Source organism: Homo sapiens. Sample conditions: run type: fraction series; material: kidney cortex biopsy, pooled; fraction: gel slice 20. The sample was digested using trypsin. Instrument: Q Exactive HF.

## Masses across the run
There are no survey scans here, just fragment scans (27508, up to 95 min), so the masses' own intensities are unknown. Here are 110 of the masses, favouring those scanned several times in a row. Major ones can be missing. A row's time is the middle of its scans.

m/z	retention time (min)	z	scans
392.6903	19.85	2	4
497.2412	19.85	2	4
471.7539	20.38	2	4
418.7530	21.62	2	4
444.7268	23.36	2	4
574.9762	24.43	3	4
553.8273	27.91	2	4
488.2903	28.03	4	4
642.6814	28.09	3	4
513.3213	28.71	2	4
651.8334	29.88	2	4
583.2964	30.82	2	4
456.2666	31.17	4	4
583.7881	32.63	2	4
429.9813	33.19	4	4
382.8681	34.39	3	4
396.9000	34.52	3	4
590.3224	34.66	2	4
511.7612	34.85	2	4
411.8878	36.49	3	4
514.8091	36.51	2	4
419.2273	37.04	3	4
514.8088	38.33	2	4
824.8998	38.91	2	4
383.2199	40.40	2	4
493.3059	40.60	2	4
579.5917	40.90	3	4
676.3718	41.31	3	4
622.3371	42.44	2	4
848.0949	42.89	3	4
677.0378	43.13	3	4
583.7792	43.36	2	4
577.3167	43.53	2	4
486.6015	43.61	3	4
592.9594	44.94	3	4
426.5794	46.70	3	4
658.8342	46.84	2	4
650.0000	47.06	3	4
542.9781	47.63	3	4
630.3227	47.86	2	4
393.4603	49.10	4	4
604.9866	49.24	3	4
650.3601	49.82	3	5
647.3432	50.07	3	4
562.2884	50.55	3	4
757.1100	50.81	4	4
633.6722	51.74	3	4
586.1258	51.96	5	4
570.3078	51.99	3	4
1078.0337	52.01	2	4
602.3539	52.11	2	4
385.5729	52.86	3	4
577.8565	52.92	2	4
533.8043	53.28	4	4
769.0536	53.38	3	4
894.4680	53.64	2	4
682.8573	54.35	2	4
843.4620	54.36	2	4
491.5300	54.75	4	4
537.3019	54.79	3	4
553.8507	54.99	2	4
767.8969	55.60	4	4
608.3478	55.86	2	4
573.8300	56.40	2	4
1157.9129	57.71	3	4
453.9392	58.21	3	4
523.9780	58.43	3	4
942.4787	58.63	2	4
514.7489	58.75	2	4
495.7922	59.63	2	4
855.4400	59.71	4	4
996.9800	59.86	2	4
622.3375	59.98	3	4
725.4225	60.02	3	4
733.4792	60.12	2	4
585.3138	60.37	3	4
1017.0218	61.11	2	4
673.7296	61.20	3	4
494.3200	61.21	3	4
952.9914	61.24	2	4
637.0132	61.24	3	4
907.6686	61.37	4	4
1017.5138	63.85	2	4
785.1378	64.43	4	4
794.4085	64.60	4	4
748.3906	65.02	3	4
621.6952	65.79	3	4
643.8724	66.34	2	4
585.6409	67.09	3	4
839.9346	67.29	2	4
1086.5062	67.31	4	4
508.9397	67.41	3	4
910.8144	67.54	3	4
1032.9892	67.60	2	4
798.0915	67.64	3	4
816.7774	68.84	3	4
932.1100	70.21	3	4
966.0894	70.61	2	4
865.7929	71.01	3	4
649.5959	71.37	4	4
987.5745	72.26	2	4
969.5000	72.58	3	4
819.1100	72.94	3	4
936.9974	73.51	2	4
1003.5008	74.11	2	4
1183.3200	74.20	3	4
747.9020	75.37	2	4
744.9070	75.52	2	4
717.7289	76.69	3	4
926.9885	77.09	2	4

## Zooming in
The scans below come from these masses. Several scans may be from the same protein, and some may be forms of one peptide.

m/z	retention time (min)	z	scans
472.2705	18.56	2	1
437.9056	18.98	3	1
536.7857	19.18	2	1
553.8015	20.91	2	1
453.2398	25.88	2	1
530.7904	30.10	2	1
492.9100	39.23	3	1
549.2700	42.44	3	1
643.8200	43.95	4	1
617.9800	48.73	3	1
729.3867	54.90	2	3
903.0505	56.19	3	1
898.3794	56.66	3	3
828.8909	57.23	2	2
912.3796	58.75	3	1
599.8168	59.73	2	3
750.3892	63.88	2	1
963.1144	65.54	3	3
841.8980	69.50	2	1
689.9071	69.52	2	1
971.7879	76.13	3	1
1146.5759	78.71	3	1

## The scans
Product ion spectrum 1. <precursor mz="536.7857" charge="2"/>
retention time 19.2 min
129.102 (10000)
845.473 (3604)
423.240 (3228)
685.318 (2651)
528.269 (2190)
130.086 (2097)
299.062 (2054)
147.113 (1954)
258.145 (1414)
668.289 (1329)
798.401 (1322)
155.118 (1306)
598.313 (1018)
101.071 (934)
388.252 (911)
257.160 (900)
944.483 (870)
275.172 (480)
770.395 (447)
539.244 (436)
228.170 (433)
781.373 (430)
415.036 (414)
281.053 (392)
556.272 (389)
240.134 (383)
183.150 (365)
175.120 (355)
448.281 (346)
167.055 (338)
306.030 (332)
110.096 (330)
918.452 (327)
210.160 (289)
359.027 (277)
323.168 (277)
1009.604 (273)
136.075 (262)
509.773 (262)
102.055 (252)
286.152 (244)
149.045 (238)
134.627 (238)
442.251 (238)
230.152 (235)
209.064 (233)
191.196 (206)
Peak labels: [(101.071, "imm Q"), (102.055, "imm E"), (129.102, "y1-H2O+"), (130.086, "y1-NH3+"), (147.113, "y1+"), (155.118, "b1+"), (257.160, "y2-H2O+"), (258.145, "y2-NH3+"), (275.172, "y2+"), (323.168, "b3-NH3+"), (388.252, "y3+"), (528.269, "precursor-NH3++"), (539.244, "b5-NH3+"), (556.272, "b5+"), (668.289, "b6-NH3+"), (685.318, "b6+"), (781.373, "b7-NH3+"), (798.401, "b7+"), (918.452, "y8+")]
Top candidate: [Delta:H(2)C(2)]-KGQSEEIQK 85%
From: Large ribosomal subunit protein eL24 (RPL24, P83731)

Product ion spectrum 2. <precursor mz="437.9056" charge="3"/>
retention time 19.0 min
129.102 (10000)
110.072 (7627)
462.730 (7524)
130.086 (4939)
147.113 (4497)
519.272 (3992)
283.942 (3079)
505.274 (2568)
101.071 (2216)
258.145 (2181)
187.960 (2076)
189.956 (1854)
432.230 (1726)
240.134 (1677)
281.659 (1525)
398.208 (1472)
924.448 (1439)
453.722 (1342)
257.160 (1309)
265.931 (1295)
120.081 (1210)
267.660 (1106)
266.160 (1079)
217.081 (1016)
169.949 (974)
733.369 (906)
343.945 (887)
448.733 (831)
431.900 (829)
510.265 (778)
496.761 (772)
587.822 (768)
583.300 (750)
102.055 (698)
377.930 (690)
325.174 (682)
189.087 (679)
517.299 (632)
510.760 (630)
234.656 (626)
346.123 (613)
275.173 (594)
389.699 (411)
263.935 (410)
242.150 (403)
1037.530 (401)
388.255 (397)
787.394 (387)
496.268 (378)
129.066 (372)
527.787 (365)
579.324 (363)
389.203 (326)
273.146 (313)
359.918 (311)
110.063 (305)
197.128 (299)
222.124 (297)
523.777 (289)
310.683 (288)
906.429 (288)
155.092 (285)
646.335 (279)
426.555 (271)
Relative to scan 1, this peptide measures about 239.14 Da heavier. Shared peaks include scan 1's y1+, y2+ and y3+. Shifted by that mass: that scan's b6+ to 924.448 (b8+ here), b7+ to 1037.530 (b9+ here).
Peak labels: [(101.071, "imm Q"), (102.055, "imm E"), (110.072, "imm H"), (129.102, "y1-H2O+"), (130.086, "y1-NH3+"), (147.113, "y1+"), (189.087, "internal SE-CO"), (217.081, "internal SE"), (242.150, "internal IQ"), (257.160, "y2-H2O+"), (258.145, "y2-NH3+"), (266.160, "b2+"), (275.173, "y2+"), (281.659, "b5-NH3++"), (325.174, "b6-NH3++"), (346.123, "internal SEE"), (388.255, "y3+"), (389.203, "b7-H2O++"), (389.699, "b7-NH3++"), (398.208, "b7++"), (431.900, "precursor-H2O+++"), (432.230, "precursor-NH3+++"), (453.722, "b8-H2O++"), (462.730, "b8++"), (510.265, "b9-H2O++"), (510.760, "b9-NH3++"), (517.299, "y4+"), (519.272, "b9++"), (523.777, "y9++"), (583.300, "b10++"), (587.822, "y10++"), (646.335, "y5+"), (733.369, "y6+"), (906.429, "b8-H2O+"), (924.448, "b8+"), (1037.530, "b9+")]
Top candidate: HKKGQSEEIQK 99%
From: Large ribosomal subunit protein eL24 (RPL24, P83731)

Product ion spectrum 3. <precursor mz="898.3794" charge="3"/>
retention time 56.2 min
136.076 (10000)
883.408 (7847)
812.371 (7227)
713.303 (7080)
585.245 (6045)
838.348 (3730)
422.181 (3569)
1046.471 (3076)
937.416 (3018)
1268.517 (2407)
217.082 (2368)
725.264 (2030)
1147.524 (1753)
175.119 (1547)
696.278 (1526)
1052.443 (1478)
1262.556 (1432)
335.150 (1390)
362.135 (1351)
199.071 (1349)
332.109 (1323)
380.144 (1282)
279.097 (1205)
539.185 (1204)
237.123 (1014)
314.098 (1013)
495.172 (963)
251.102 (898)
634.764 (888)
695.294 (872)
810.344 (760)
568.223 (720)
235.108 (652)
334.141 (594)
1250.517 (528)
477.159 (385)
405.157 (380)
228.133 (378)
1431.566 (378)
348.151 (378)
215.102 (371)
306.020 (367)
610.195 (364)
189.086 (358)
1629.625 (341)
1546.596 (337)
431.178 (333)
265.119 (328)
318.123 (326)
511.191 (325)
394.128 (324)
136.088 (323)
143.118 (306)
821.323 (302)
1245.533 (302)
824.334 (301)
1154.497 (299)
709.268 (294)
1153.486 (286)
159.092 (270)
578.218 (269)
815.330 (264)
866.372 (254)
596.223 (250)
Peak labels: [(136.076, "imm Y"), (159.092, "imm W"), (175.119, "y1+"), (189.086, "internal DT-CO"), (199.071, "internal DT-H2O"), (215.102, "internal VD"), (217.082, "internal DT"), (228.133, "internal VQ"), (235.108, "internal YA"), (237.123, "internal TY-CO"), (251.102, "internal YS"), (265.119, "internal TY"), (279.097, "internal DY"), (314.098, "internal DTD-H2O"), (318.123, "y2-NH3+"), (332.109, "internal DTD"), (335.150, "y2+"), (348.151, "y5-H2O++"), (362.135, "internal TDY-H2O"), (380.144, "internal TDY"), (394.128, "internal DYD"), (405.157, "y3-NH3+"), (422.181, "y3+"), (431.178, "internal VDTD"), (495.172, "internal DTDY"), (511.191, "a5+"), (539.185, "b5+"), (568.223, "y4-NH3+"), (585.245, "y4+"), (634.764, "b11++"), (695.294, "y5-H2O+"), (696.278, "y5-NH3+"), (713.303, "y5+"), (725.264, "b6+"), (812.371, "y6+"), (815.330, "b14-H2O++"), (821.323, "b7-NH3+"), (824.334, "b14++"), (838.348, "b7+"), (883.408, "y7+"), (937.416, "b8+"), (1046.471, "y8+"), (1052.443, "b9+"), (1147.524, "y9+"), (1153.486, "b10+"), (1154.497, "b10+ isotope"), (1250.517, "b11-H2O+"), (1262.556, "y10+"), (1268.517, "b11+"), (1546.596, "b13+")]
Top candidate: GNDDHWIVDTDYDTYAVQYSC[Carbamidomethyl]R 99%
From: Retinol-binding protein 4 (RBP4, P02753)

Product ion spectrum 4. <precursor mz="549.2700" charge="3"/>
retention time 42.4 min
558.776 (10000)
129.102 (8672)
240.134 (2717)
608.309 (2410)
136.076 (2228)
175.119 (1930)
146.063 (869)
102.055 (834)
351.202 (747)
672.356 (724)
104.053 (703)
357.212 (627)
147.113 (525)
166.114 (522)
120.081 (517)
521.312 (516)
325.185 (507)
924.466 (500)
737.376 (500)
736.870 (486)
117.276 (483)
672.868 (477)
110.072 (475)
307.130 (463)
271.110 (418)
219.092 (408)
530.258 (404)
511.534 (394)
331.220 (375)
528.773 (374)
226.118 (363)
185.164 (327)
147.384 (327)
Peak labels: [(102.055, "imm E"), (104.053, "imm M"), (146.063, "a1+"), (166.114, "y2++"), (175.119, "y1+"), (331.220, "y2+"), (357.212, "internal EKV"), (530.258, "b4+"), (558.776, "y9++"), (608.309, "y10++"), (672.356, "y11++"), (736.870, "y12++"), (737.376, "y12++ isotope")]
Top candidate: [Acetyl]-MEKVPGEMEIERR 90%
From: Cytoglobin (CYGB, Q8WWM9)

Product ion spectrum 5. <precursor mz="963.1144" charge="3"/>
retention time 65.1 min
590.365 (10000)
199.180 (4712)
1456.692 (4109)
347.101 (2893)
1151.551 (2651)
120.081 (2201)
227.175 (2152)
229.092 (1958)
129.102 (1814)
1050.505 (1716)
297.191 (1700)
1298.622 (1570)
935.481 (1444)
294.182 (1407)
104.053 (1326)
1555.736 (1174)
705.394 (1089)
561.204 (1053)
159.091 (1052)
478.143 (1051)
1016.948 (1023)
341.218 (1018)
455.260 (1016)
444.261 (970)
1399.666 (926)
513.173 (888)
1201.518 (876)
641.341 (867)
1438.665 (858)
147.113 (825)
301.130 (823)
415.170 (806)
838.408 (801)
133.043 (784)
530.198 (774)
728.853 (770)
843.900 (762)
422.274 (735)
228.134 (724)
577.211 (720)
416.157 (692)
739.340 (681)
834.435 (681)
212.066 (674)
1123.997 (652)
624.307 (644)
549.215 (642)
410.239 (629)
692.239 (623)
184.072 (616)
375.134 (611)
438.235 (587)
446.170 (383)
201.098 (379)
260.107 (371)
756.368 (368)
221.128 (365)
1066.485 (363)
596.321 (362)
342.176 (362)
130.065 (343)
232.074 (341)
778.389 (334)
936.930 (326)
Peak labels: [(104.053, "imm M"), (120.081, "imm F"), (129.102, "y1-H2O+"), (133.043, "imm C(cam)"), (147.113, "y1+"), (159.091, "imm W"), (199.180, "a2+"), (201.098, "internal NN-CO"), (227.175, "b2+"), (228.134, "internal LN"), (229.092, "internal NN"), (232.074, "internal C[Carbamidomethyl]A"), (260.107, "internal VC[Carbamidomethyl]"), (294.182, "y2+"), (297.191, "internal PAK"), (301.130, "internal NW"), (341.218, "b3+"), (342.176, "internal LNN"), (347.101, "internal C[Carbamidomethyl]AD"), (375.134, "internal DVC[Carbamidomethyl]"), (415.170, "internal NNW"), (416.157, "internal NWD"), (422.274, "y3+"), (438.235, "b4-NH3+"), (444.261, "internal PAKF"), (446.170, "internal DVC[Carbamidomethyl]A"), (455.260, "b4+"), (478.143, "internal C[Carbamidomethyl]ADM"), (530.198, "internal NNWD"), (590.365, "y5+"), (624.307, "b5-NH3+"), (641.341, "b5+"), (705.394, "y6+"), (728.853, "y13++"), (739.340, "b6-NH3+"), (756.368, "b6+"), (778.389, "y14++"), (834.435, "y7+"), (838.408, "b7-NH3+"), (843.900, "y15++"), (935.481, "y8+"), (936.930, "y17++"), (1016.948, "y18++"), (1050.505, "y9+"), (1066.485, "y19++"), (1123.997, "y20++"), (1151.551, "y10+"), (1201.518, "b10+"), (1298.622, "y11+"), (1399.666, "y12+"), (1438.665, "y13-H2O+"), (1456.692, "y13+"), (1555.736, "y14+")]
Top candidate: LLNNWDVC[Carbamidomethyl]ADMVGTFTDTEDPAKFK 99%
From: Retinol-binding protein 4 (RBP4, P02753)

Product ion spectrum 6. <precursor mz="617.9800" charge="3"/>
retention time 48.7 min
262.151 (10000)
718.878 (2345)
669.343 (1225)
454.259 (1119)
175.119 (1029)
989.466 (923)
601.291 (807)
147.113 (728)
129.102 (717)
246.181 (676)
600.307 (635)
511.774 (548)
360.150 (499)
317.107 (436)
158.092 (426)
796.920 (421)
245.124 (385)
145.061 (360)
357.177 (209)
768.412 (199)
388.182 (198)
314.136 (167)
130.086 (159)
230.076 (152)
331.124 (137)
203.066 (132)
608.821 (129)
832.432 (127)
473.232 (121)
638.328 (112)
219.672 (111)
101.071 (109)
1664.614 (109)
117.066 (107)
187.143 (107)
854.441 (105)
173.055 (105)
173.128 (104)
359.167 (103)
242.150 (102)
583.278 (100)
Peak labels: [(117.066, "a2+"), (145.061, "b2+"), (158.092, "y1-NH3+"), (175.119, "y1+"), (230.076, "internal GDG"), (317.107, "b4+"), (454.259, "y8++"), (511.774, "y9++"), (638.328, "y6+"), (669.343, "y12++"), (718.878, "y13++"), (768.412, "y14++"), (796.920, "y15++"), (854.441, "y16++")]
Top candidate: SGDGVVTVDDLRGVYSGR 99%
From: Calcyphosin (CAPS, Q13938)

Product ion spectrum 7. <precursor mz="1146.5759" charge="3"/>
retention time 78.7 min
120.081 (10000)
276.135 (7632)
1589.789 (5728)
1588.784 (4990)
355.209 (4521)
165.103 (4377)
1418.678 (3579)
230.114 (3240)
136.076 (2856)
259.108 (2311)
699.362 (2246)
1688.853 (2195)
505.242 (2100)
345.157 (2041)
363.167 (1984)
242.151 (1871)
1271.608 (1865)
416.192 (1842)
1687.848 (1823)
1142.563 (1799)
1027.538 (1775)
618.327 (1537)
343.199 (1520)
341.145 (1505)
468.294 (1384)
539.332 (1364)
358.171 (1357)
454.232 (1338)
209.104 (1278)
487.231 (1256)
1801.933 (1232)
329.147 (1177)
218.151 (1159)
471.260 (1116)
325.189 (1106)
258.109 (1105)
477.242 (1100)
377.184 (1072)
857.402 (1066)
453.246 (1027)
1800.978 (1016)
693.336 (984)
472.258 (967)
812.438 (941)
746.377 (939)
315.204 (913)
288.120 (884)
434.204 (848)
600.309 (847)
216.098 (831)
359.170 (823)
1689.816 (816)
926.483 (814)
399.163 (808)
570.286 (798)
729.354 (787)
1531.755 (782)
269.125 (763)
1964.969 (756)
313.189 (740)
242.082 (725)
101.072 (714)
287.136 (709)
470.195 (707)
Peak labels: [(101.072, "imm Q"), (120.081, "imm F"), (136.076, "imm Y"), (209.104, "internal HA"), (216.098, "internal QS"), (218.151, "y2+"), (230.114, "internal SAA"), (242.151, "internal LQ"), (258.109, "internal QE"), (259.108, "b2-NH3+"), (269.125, "internal QSA-H2O"), (276.135, "b2+"), (287.136, "internal QSA"), (288.120, "internal EAS"), (313.189, "internal ALQ"), (329.147, "internal QEA"), (343.199, "internal SAAI"), (345.157, "b3-H2O+"), (355.209, "y3+"), (358.171, "internal QSAA"), (363.167, "b3+"), (416.192, "b4-H2O+"), (434.204, "b4+"), (468.294, "y4+"), (487.231, "b5-H2O+"), (505.242, "b5+"), (539.332, "y5+"), (600.309, "b6-H2O+"), (618.327, "b6+"), (699.362, "y6+"), (729.354, "b8-NH3+"), (926.483, "y8+"), (1027.538, "y9+"), (1142.563, "y10+"), (1271.608, "y11+"), (1418.678, "y12+"), (1531.755, "y13+"), (1588.784, "y14+"), (1589.789, "y14+ isotope"), (1687.848, "y15+"), (1688.853, "y15+ isotope")]
Top candidate: FQSAAIGALQEASEAYLVGLFEDTNLC[Carbamidomethyl]AIHAK 99%
From: Histone H3.3 (H3-3A, P84243)

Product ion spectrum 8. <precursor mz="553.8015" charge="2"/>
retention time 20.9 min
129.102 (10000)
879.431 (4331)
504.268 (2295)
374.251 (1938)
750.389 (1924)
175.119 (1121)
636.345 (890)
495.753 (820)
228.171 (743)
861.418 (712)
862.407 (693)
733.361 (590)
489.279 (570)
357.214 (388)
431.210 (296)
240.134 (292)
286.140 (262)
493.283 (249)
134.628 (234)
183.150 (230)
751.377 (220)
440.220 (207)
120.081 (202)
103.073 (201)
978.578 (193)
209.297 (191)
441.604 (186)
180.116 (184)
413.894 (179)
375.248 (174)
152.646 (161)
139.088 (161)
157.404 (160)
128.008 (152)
Peak labels: [(120.081, "imm F"), (175.119, "y1+"), (228.171, "b2+"), (357.214, "b3+"), (374.251, "y3+"), (431.210, "y7-H2O++"), (440.220, "y7++"), (489.279, "y4+"), (495.753, "y8-NH3++"), (504.268, "y8++"), (636.345, "y5+"), (733.361, "b6+"), (750.389, "y6+"), (861.418, "y7-H2O+"), (862.407, "y7-NH3+"), (879.431, "y7+")]
Top candidate: VKENFDKAR 99%
From: Retinol-binding protein 4 (RBP4, P02753)

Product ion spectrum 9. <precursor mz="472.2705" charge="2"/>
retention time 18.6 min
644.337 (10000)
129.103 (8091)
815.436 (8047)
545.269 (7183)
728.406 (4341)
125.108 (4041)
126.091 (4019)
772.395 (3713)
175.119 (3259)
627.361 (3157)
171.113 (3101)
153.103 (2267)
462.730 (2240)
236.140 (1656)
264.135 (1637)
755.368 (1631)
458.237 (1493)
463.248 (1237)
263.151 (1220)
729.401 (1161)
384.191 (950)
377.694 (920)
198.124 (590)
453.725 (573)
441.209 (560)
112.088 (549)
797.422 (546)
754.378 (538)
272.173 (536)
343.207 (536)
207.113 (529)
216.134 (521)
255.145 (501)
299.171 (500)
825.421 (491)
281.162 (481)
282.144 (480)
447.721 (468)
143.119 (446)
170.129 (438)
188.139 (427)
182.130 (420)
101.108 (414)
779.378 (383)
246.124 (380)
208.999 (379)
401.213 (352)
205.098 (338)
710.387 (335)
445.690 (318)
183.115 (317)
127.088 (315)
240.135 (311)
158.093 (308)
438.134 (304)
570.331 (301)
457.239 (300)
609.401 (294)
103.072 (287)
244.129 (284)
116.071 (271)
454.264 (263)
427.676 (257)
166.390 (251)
Peak labels: [(101.108, "a1+"), (112.088, "imm R-NH3"), (126.091, "imm K(ac)-NH3"), (143.119, "imm K(ac)"), (158.093, "y1-NH3+"), (175.119, "y1+"), (188.139, "a2+"), (198.124, "b2-H2O+"), (207.113, "b5-H2O++"), (216.134, "b2+"), (255.145, "y2-NH3+"), (272.173, "y2+"), (299.171, "b3-H2O+"), (343.207, "y3+"), (570.331, "y5+"), (627.361, "y6+"), (710.387, "y7-H2O+"), (728.406, "y7+"), (797.422, "y8-H2O+"), (815.436, "y8+")]
Top candidate: KSTGGK[Acetyl]APR 90%
From: Histone H3.3 (H3-3A, P84243) (or a close relative)

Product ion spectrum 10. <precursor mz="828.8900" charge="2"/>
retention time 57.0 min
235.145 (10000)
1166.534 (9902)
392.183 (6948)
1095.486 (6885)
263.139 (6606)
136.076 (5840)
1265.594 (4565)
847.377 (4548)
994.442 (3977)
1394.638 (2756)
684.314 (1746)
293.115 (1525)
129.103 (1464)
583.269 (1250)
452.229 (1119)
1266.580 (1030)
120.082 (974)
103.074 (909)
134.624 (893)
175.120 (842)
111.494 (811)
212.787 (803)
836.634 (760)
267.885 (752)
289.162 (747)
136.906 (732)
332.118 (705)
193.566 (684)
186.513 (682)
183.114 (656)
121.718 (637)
Peak labels: [(120.082, "imm F"), (136.076, "imm Y"), (175.120, "y1+"), (235.145, "a2+"), (263.139, "b2+"), (289.162, "y2+"), (293.115, "internal YE"), (392.183, "b3+"), (452.229, "y3+"), (583.269, "y4+"), (684.314, "y5+"), (847.377, "y6+"), (994.442, "y7+"), (1095.486, "y8+"), (1166.534, "y9+"), (1265.594, "y10+"), (1394.638, "y11+")]
Top candidate: VYEVATFYTMYNR 99%
From: NADH dehydrogenase [ubiquinone] flavoprotein 2, mitochondrial (NDUFV2, P19404)

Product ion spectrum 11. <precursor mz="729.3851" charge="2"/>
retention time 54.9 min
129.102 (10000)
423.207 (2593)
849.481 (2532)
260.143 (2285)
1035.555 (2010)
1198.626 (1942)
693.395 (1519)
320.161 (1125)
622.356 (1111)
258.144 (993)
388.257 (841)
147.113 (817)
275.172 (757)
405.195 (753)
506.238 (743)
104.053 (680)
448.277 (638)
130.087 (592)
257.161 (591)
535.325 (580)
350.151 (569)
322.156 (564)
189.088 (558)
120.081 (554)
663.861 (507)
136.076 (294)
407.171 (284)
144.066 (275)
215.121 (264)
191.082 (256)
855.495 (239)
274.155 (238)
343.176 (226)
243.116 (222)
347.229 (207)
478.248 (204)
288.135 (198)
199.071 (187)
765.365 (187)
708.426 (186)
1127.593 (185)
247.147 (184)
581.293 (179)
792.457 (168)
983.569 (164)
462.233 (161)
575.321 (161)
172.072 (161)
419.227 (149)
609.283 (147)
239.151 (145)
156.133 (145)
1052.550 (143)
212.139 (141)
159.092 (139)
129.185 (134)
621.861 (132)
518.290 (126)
Peak labels: [(104.053, "imm M"), (120.081, "imm F"), (129.102, "y1-H2O+"), (130.087, "y1-NH3+"), (136.076, "imm Y"), (147.113, "y1+"), (159.092, "imm W"), (243.116, "b2-NH3+"), (257.161, "y2-H2O+"), (258.144, "y2-NH3+"), (260.143, "b2+"), (275.172, "y2+"), (322.156, "internal YW-CO"), (343.176, "internal WGV"), (350.151, "internal YW"), (388.257, "y3+"), (405.195, "b3-H2O+"), (407.171, "internal YWG"), (419.227, "internal ASFL"), (423.207, "b3+"), (462.233, "b8++"), (478.248, "internal KYW"), (506.238, "internal YWGV"), (518.290, "y9++"), (535.325, "y4+"), (581.293, "a4+"), (609.283, "b4+"), (622.356, "y5+"), (663.861, "y11++"), (693.395, "y6+"), (765.365, "b6+"), (792.457, "y7+"), (849.481, "y8+"), (1035.555, "y9+"), (1198.626, "y10+")]
Top candidate: MKYWGVASFLQK 99%
From: Retinol-binding protein 4 (RBP4, P02753)

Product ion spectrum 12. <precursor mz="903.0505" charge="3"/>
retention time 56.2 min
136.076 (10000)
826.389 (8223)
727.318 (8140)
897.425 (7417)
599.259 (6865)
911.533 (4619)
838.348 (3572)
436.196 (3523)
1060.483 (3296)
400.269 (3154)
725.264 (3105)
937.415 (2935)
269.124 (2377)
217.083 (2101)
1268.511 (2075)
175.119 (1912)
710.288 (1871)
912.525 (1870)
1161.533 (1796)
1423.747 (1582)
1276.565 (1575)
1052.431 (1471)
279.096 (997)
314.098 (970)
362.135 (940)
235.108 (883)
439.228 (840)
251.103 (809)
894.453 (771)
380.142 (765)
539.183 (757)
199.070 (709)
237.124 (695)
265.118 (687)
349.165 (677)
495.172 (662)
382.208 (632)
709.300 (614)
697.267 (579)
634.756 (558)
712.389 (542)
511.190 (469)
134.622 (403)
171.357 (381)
Relative to scan 3, the neutral mass is about 14.01 Da heavier. Recurring here: that scan's b5+, b6+, b7+, b8+, b9+, b11+, b11++ and y1+. Moved by the same mass: scan 3's y2+ to 349.165, y3+ to 436.196, y4+ to 599.259, y5+ to 727.318, y6+ to 826.389.
Peak labels: [(136.076, "imm Y"), (175.119, "y1+"), (199.070, "internal DT-H2O"), (217.083, "internal DT"), (235.108, "internal YA"), (237.124, "internal TY-CO"), (251.103, "internal YS"), (265.118, "internal TY"), (279.096, "internal DY"), (349.165, "y2+"), (362.135, "internal TDY-H2O"), (380.142, "internal TDY"), (436.196, "y3+"), (495.172, "internal DTDY"), (511.190, "a5+"), (539.183, "b5+"), (599.259, "y4+"), (634.756, "b11++"), (697.267, "a6+"), (709.300, "y5-H2O+"), (710.288, "y5-NH3+"), (725.264, "b6+"), (727.318, "y5+"), (826.389, "y6+"), (838.348, "b7+"), (897.425, "y7+"), (937.415, "b8+"), (1052.431, "b9+"), (1060.483, "y8+"), (1161.533, "y9+"), (1268.511, "b11+"), (1276.565, "y10+")]
Top candidate: GNDDHWIVDTDYDTYAVQYSC[Propionamide]R 90%
From: Retinol-binding protein 4 (RBP4, P02753)

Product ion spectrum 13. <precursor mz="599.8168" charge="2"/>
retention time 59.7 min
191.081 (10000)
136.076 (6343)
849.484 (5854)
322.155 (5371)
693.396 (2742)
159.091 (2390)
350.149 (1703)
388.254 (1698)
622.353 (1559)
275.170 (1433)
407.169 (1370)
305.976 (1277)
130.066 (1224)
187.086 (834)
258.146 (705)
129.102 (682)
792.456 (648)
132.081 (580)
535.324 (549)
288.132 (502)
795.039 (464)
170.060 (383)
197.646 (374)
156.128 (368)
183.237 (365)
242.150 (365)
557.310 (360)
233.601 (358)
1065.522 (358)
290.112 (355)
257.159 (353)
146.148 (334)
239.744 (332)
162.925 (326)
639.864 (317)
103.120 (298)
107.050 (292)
Compared with scan 11, this peptide measures about 259.14 Da lighter. Shared peaks include that scan's y2+, y3+, y4+, y5+, y6+, y7+ and y8+. Moved by the same mass: scan 11's b4+ to 350.149 (b2+ here).
Peak labels: [(129.102, "y1-H2O+"), (136.076, "imm Y"), (159.091, "imm W"), (242.150, "internal LQ"), (257.159, "y2-H2O+"), (258.146, "y2-NH3+"), (275.170, "y2+"), (322.155, "a2+"), (350.149, "b2+"), (388.254, "y3+"), (407.169, "b3+"), (535.324, "y4+"), (622.353, "y5+"), (693.396, "y6+"), (792.456, "y7+"), (849.484, "y8+")]
Top candidate: YWGVASFLQK 99%
From: Retinol-binding protein 4 (RBP4, P02753)

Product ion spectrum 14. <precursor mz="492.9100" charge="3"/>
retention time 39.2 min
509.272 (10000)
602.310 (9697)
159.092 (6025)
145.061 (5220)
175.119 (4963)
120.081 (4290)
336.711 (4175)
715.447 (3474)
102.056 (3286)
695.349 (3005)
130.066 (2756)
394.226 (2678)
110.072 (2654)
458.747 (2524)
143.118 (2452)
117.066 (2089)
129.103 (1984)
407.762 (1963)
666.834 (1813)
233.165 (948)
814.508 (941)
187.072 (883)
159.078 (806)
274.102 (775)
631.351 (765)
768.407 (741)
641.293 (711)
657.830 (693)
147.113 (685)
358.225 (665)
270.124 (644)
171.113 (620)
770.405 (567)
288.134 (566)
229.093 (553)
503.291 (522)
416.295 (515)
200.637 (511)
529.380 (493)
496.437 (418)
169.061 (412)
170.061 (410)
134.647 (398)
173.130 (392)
Peak labels: [(102.056, "imm E"), (117.066, "a2+"), (145.061, "b2+"), (159.078, "internal GE-CO"), (159.092, "imm W"), (169.061, "internal GE-H2O"), (175.119, "y1+"), (187.072, "internal GE"), (270.124, "internal WT-H2O"), (274.102, "b3+"), (288.134, "internal WT"), (336.711, "y5++"), (394.226, "y6++"), (458.747, "y7++"), (509.272, "y8++"), (602.310, "y9++"), (657.830, "y10-H2O++"), (666.834, "y10++"), (695.349, "y11++")]
Top candidate: SGEWTEDEVLRR 99%
From: Calcyphosin (CAPS, Q13938)

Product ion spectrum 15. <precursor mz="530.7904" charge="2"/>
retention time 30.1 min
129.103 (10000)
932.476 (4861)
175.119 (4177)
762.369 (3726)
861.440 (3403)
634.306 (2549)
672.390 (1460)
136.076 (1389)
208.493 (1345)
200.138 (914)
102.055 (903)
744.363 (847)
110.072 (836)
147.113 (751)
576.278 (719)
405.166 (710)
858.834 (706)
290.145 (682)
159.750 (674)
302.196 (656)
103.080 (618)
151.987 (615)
Peak labels: [(175.119, "y1+"), (200.138, "b2+"), (634.306, "y5+"), (762.369, "y6+"), (861.440, "y7+"), (932.476, "y8+")]
Top candidate: KAVQAMWAR 99%
From: Cytoglobin (CYGB, Q8WWM9)

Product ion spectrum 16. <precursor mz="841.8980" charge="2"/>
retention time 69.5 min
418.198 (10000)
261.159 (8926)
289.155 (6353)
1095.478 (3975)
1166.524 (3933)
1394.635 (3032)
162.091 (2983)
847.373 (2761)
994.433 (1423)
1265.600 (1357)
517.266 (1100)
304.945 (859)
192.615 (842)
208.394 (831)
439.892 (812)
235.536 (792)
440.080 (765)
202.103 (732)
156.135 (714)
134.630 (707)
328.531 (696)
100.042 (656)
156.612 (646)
Against scan 10, this peptide measures about 26.02 Da heavier. The peaks in common include that scan's y6+, y7+, y8+, y9+ and y10+. Moved by the same mass: scan 10's b2+ to 289.155, b3+ to 418.198.
Peak labels: [(261.159, "a2+"), (289.155, "b2+"), (418.198, "b3+"), (517.266, "b4+"), (847.373, "y6+"), (994.433, "y7+"), (1095.478, "y8+"), (1166.524, "y9+"), (1265.600, "y10+"), (1394.635, "b11+")]
Top candidate: [Delta:H(2)C(2)]-VYEVATFYTMYNR 75%
From: NADH dehydrogenase [ubiquinone] flavoprotein 2, mitochondrial (NDUFV2, P19404), if the peptide is right

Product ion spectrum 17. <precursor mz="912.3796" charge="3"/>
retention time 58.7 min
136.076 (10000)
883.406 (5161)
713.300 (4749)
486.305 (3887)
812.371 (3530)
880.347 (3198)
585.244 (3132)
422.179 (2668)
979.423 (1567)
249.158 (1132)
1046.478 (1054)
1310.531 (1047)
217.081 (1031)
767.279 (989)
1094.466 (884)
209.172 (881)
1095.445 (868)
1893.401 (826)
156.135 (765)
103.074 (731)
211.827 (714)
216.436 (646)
Compared with scan 3, this peptide measures about 42.00 Da heavier. The peaks in common include scan 3's y3+, y4+, y5+, y6+, y7+ and y8+. Shifted by that mass: scan 3's b6+ to 767.279, b7+ to 880.347, b8+ to 979.423, b9+ to 1094.466, b11+ to 1310.531.
Peak labels: [(136.076, "imm Y"), (217.081, "internal DT"), (422.179, "y3+"), (585.244, "y4+"), (713.300, "y5+"), (767.279, "b6+"), (812.371, "y6+"), (880.347, "b7+"), (883.406, "y7+"), (979.423, "b8+"), (1046.478, "y8+"), (1094.466, "b9+"), (1310.531, "b11+")]
Top candidate: [Acetyl]-GNDDHWIVDTDYDTYAVQYSC[Carbamidomethyl]R 50%
From: Retinol-binding protein 4 (RBP4, P02753), if the peptide is right

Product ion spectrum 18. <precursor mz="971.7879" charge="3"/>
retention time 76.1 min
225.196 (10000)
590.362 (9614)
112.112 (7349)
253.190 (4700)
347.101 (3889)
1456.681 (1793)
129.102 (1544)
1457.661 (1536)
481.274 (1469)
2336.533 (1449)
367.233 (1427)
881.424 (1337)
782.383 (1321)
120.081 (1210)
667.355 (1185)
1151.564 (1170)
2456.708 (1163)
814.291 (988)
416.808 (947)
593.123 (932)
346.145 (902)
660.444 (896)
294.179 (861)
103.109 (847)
Peak labels: [(112.112, "a1+"), (120.081, "imm F"), (129.102, "y1-H2O+"), (225.196, "a2+"), (253.190, "b2+"), (294.179, "y2+"), (346.145, "internal DMV"), (347.101, "internal C[Carbamidomethyl]AD"), (367.233, "b3+"), (481.274, "b4+"), (590.362, "y5+"), (667.355, "b5+"), (782.383, "b6+"), (1151.564, "y10+"), (1456.681, "y13+"), (1457.661, "b12+")]
Top candidate: [Delta:H(2)C(2)]-LLNNWDVC[Carbamidomethyl]ADMVGTFTDTEDPAKFK 40%
From: Retinol-binding protein 4 (RBP4, P02753), if the peptide is right

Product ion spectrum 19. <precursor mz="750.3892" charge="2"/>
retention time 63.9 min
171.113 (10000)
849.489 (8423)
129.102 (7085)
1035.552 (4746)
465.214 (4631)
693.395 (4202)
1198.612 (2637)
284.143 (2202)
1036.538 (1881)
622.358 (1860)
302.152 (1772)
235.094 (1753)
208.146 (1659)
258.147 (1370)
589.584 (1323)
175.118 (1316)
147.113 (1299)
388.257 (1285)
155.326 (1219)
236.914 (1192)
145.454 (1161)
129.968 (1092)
Peak labels: [(129.102, "y1-H2O+"), (147.113, "y1+"), (171.113, "b2+"), (284.143, "b3-H2O+"), (302.152, "b3+"), (465.214, "b4+"), (1035.552, "y8+"), (1198.612, "y9+")]
Top candidate: LGMYREAEKQFK 90%
From: Tetratricopeptide repeat protein 8 (TTC8, Q8TAM2)

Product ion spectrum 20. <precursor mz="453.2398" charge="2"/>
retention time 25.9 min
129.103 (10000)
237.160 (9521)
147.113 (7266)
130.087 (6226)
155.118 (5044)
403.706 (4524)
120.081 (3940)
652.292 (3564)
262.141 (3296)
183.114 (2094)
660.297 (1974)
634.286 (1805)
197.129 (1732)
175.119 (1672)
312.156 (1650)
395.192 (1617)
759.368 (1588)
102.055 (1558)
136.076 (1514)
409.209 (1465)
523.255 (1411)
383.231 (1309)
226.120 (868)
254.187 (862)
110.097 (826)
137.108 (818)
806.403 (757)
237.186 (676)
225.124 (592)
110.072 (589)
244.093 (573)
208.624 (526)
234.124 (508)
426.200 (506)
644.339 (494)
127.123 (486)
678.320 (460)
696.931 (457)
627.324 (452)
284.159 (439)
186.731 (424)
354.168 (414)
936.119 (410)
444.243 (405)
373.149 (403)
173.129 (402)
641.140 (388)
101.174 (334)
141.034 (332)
Peak labels: no assignments
Top candidate: no confident match

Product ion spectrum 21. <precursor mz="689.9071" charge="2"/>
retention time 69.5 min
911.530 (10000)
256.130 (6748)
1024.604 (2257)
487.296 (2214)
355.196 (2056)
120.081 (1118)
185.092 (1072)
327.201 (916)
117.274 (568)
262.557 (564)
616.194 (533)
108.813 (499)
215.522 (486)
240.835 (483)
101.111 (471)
Peak labels: [(185.092, "b2+"), (256.130, "b3+"), (327.201, "a4+"), (355.196, "b4+"), (487.296, "y4+"), (911.530, "y8+"), (1024.604, "y9+")]
Top candidate: [Acetyl]-AAAVLPVLDLAQR 40%
From: NADH dehydrogenase [ubiquinone] flavoprotein 2, mitochondrial (NDUFV2, P19404), if the peptide is right

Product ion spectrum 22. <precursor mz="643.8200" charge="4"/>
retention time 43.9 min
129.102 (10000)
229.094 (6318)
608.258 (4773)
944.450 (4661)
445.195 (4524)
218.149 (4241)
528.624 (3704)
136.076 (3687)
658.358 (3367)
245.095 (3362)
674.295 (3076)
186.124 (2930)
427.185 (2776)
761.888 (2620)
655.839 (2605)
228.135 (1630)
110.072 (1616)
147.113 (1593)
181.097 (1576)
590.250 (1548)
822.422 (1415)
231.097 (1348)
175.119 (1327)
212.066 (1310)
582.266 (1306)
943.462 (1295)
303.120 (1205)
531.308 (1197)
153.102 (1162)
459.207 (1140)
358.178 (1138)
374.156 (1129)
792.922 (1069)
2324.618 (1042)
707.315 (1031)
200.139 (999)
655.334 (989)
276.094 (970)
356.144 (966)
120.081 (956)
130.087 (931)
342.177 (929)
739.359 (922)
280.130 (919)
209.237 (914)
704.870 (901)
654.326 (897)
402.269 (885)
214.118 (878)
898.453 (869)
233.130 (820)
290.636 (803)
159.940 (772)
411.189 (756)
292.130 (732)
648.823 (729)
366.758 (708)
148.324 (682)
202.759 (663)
Peak labels: no assignments
Top candidate: no confident match

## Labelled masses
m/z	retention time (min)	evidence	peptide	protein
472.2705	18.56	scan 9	KSTGGK[Acetyl]APR	H3-3A (or a close relative)
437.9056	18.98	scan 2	HKKGQSEEIQK	RPL24
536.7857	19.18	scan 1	[Delta:H(2)C(2)]-KGQSEEIQK	RPL24
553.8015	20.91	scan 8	VKENFDKAR	RBP4
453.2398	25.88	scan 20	unknown	-
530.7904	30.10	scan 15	KAVQAMWAR	CYGB
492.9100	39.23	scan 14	SGEWTEDEVLRR	CAPS
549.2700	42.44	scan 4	[Acetyl]-MEKVPGEMEIERR	CYGB
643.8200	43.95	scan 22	unknown	-
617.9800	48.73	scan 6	SGDGVVTVDDLRGVYSGR	CAPS
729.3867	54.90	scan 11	MKYWGVASFLQK	RBP4
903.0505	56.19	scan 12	GNDDHWIVDTDYDTYAVQYSC[Propionamide]R	RBP4
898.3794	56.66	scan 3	GNDDHWIVDTDYDTYAVQYSC[Carbamidomethyl]R	RBP4
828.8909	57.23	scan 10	VYEVATFYTMYNR	NDUFV2
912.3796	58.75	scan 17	[Acetyl]-GNDDHWIVDTDYDTYAVQYSC[Carbamidomethyl]R (uncertain)	RBP4, if the peptide is right
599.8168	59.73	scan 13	YWGVASFLQK	RBP4
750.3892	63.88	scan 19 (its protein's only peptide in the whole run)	LGMYREAEKQFK	TTC8 (rests on one peptide)
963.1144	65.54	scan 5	LLNNWDVC[Carbamidomethyl]ADMVGTFTDTEDPAKFK	RBP4
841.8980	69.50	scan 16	[Delta:H(2)C(2)]-VYEVATFYTMYNR (uncertain)	NDUFV2, if the peptide is right
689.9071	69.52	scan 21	[Acetyl]-AAAVLPVLDLAQR (only a guess)	NDUFV2, if the peptide is right
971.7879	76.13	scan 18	[Delta:H(2)C(2)]-LLNNWDVC[Carbamidomethyl]ADMVGTFTDTEDPAKFK (only a guess)	RBP4, if the peptide is right
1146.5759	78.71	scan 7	FQSAAIGALQEASEAYLVGLFEDTNLC[Carbamidomethyl]AIHAK	H3-3A

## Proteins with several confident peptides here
- Scans 1 and 2: 2 peptides of Large ribosomal subunit protein eL24 (RPL24, P83731). These scans cover residues 59-69 of its 157 residues.
- Scans 3, 5, 8, 11, 12 and 13: 5 peptides of Retinol-binding protein 4 (RBP4, P02753). These scans cover residues 29-37 and 81-139 of its 201 residues. Scans 17 and 18 may belong here too.
- Scans 4 and 15: 2 peptides of Cytoglobin (CYGB, Q8WWM9). These scans cover residues 1-13 and 25-33 of its 190 residues.
- Scans 6 and 14: 2 peptides of Calcyphosin (CAPS, Q13938). These scans cover residues 194-211 and 218-229 of its 275 residues.
- Scans 7 and 9: 2 peptides of Histone H3.3 (H3-3A, P84243). These scans cover residues 10-18 and 85-116 of its 136 residues. 1 of the peptides could also come from a close relative.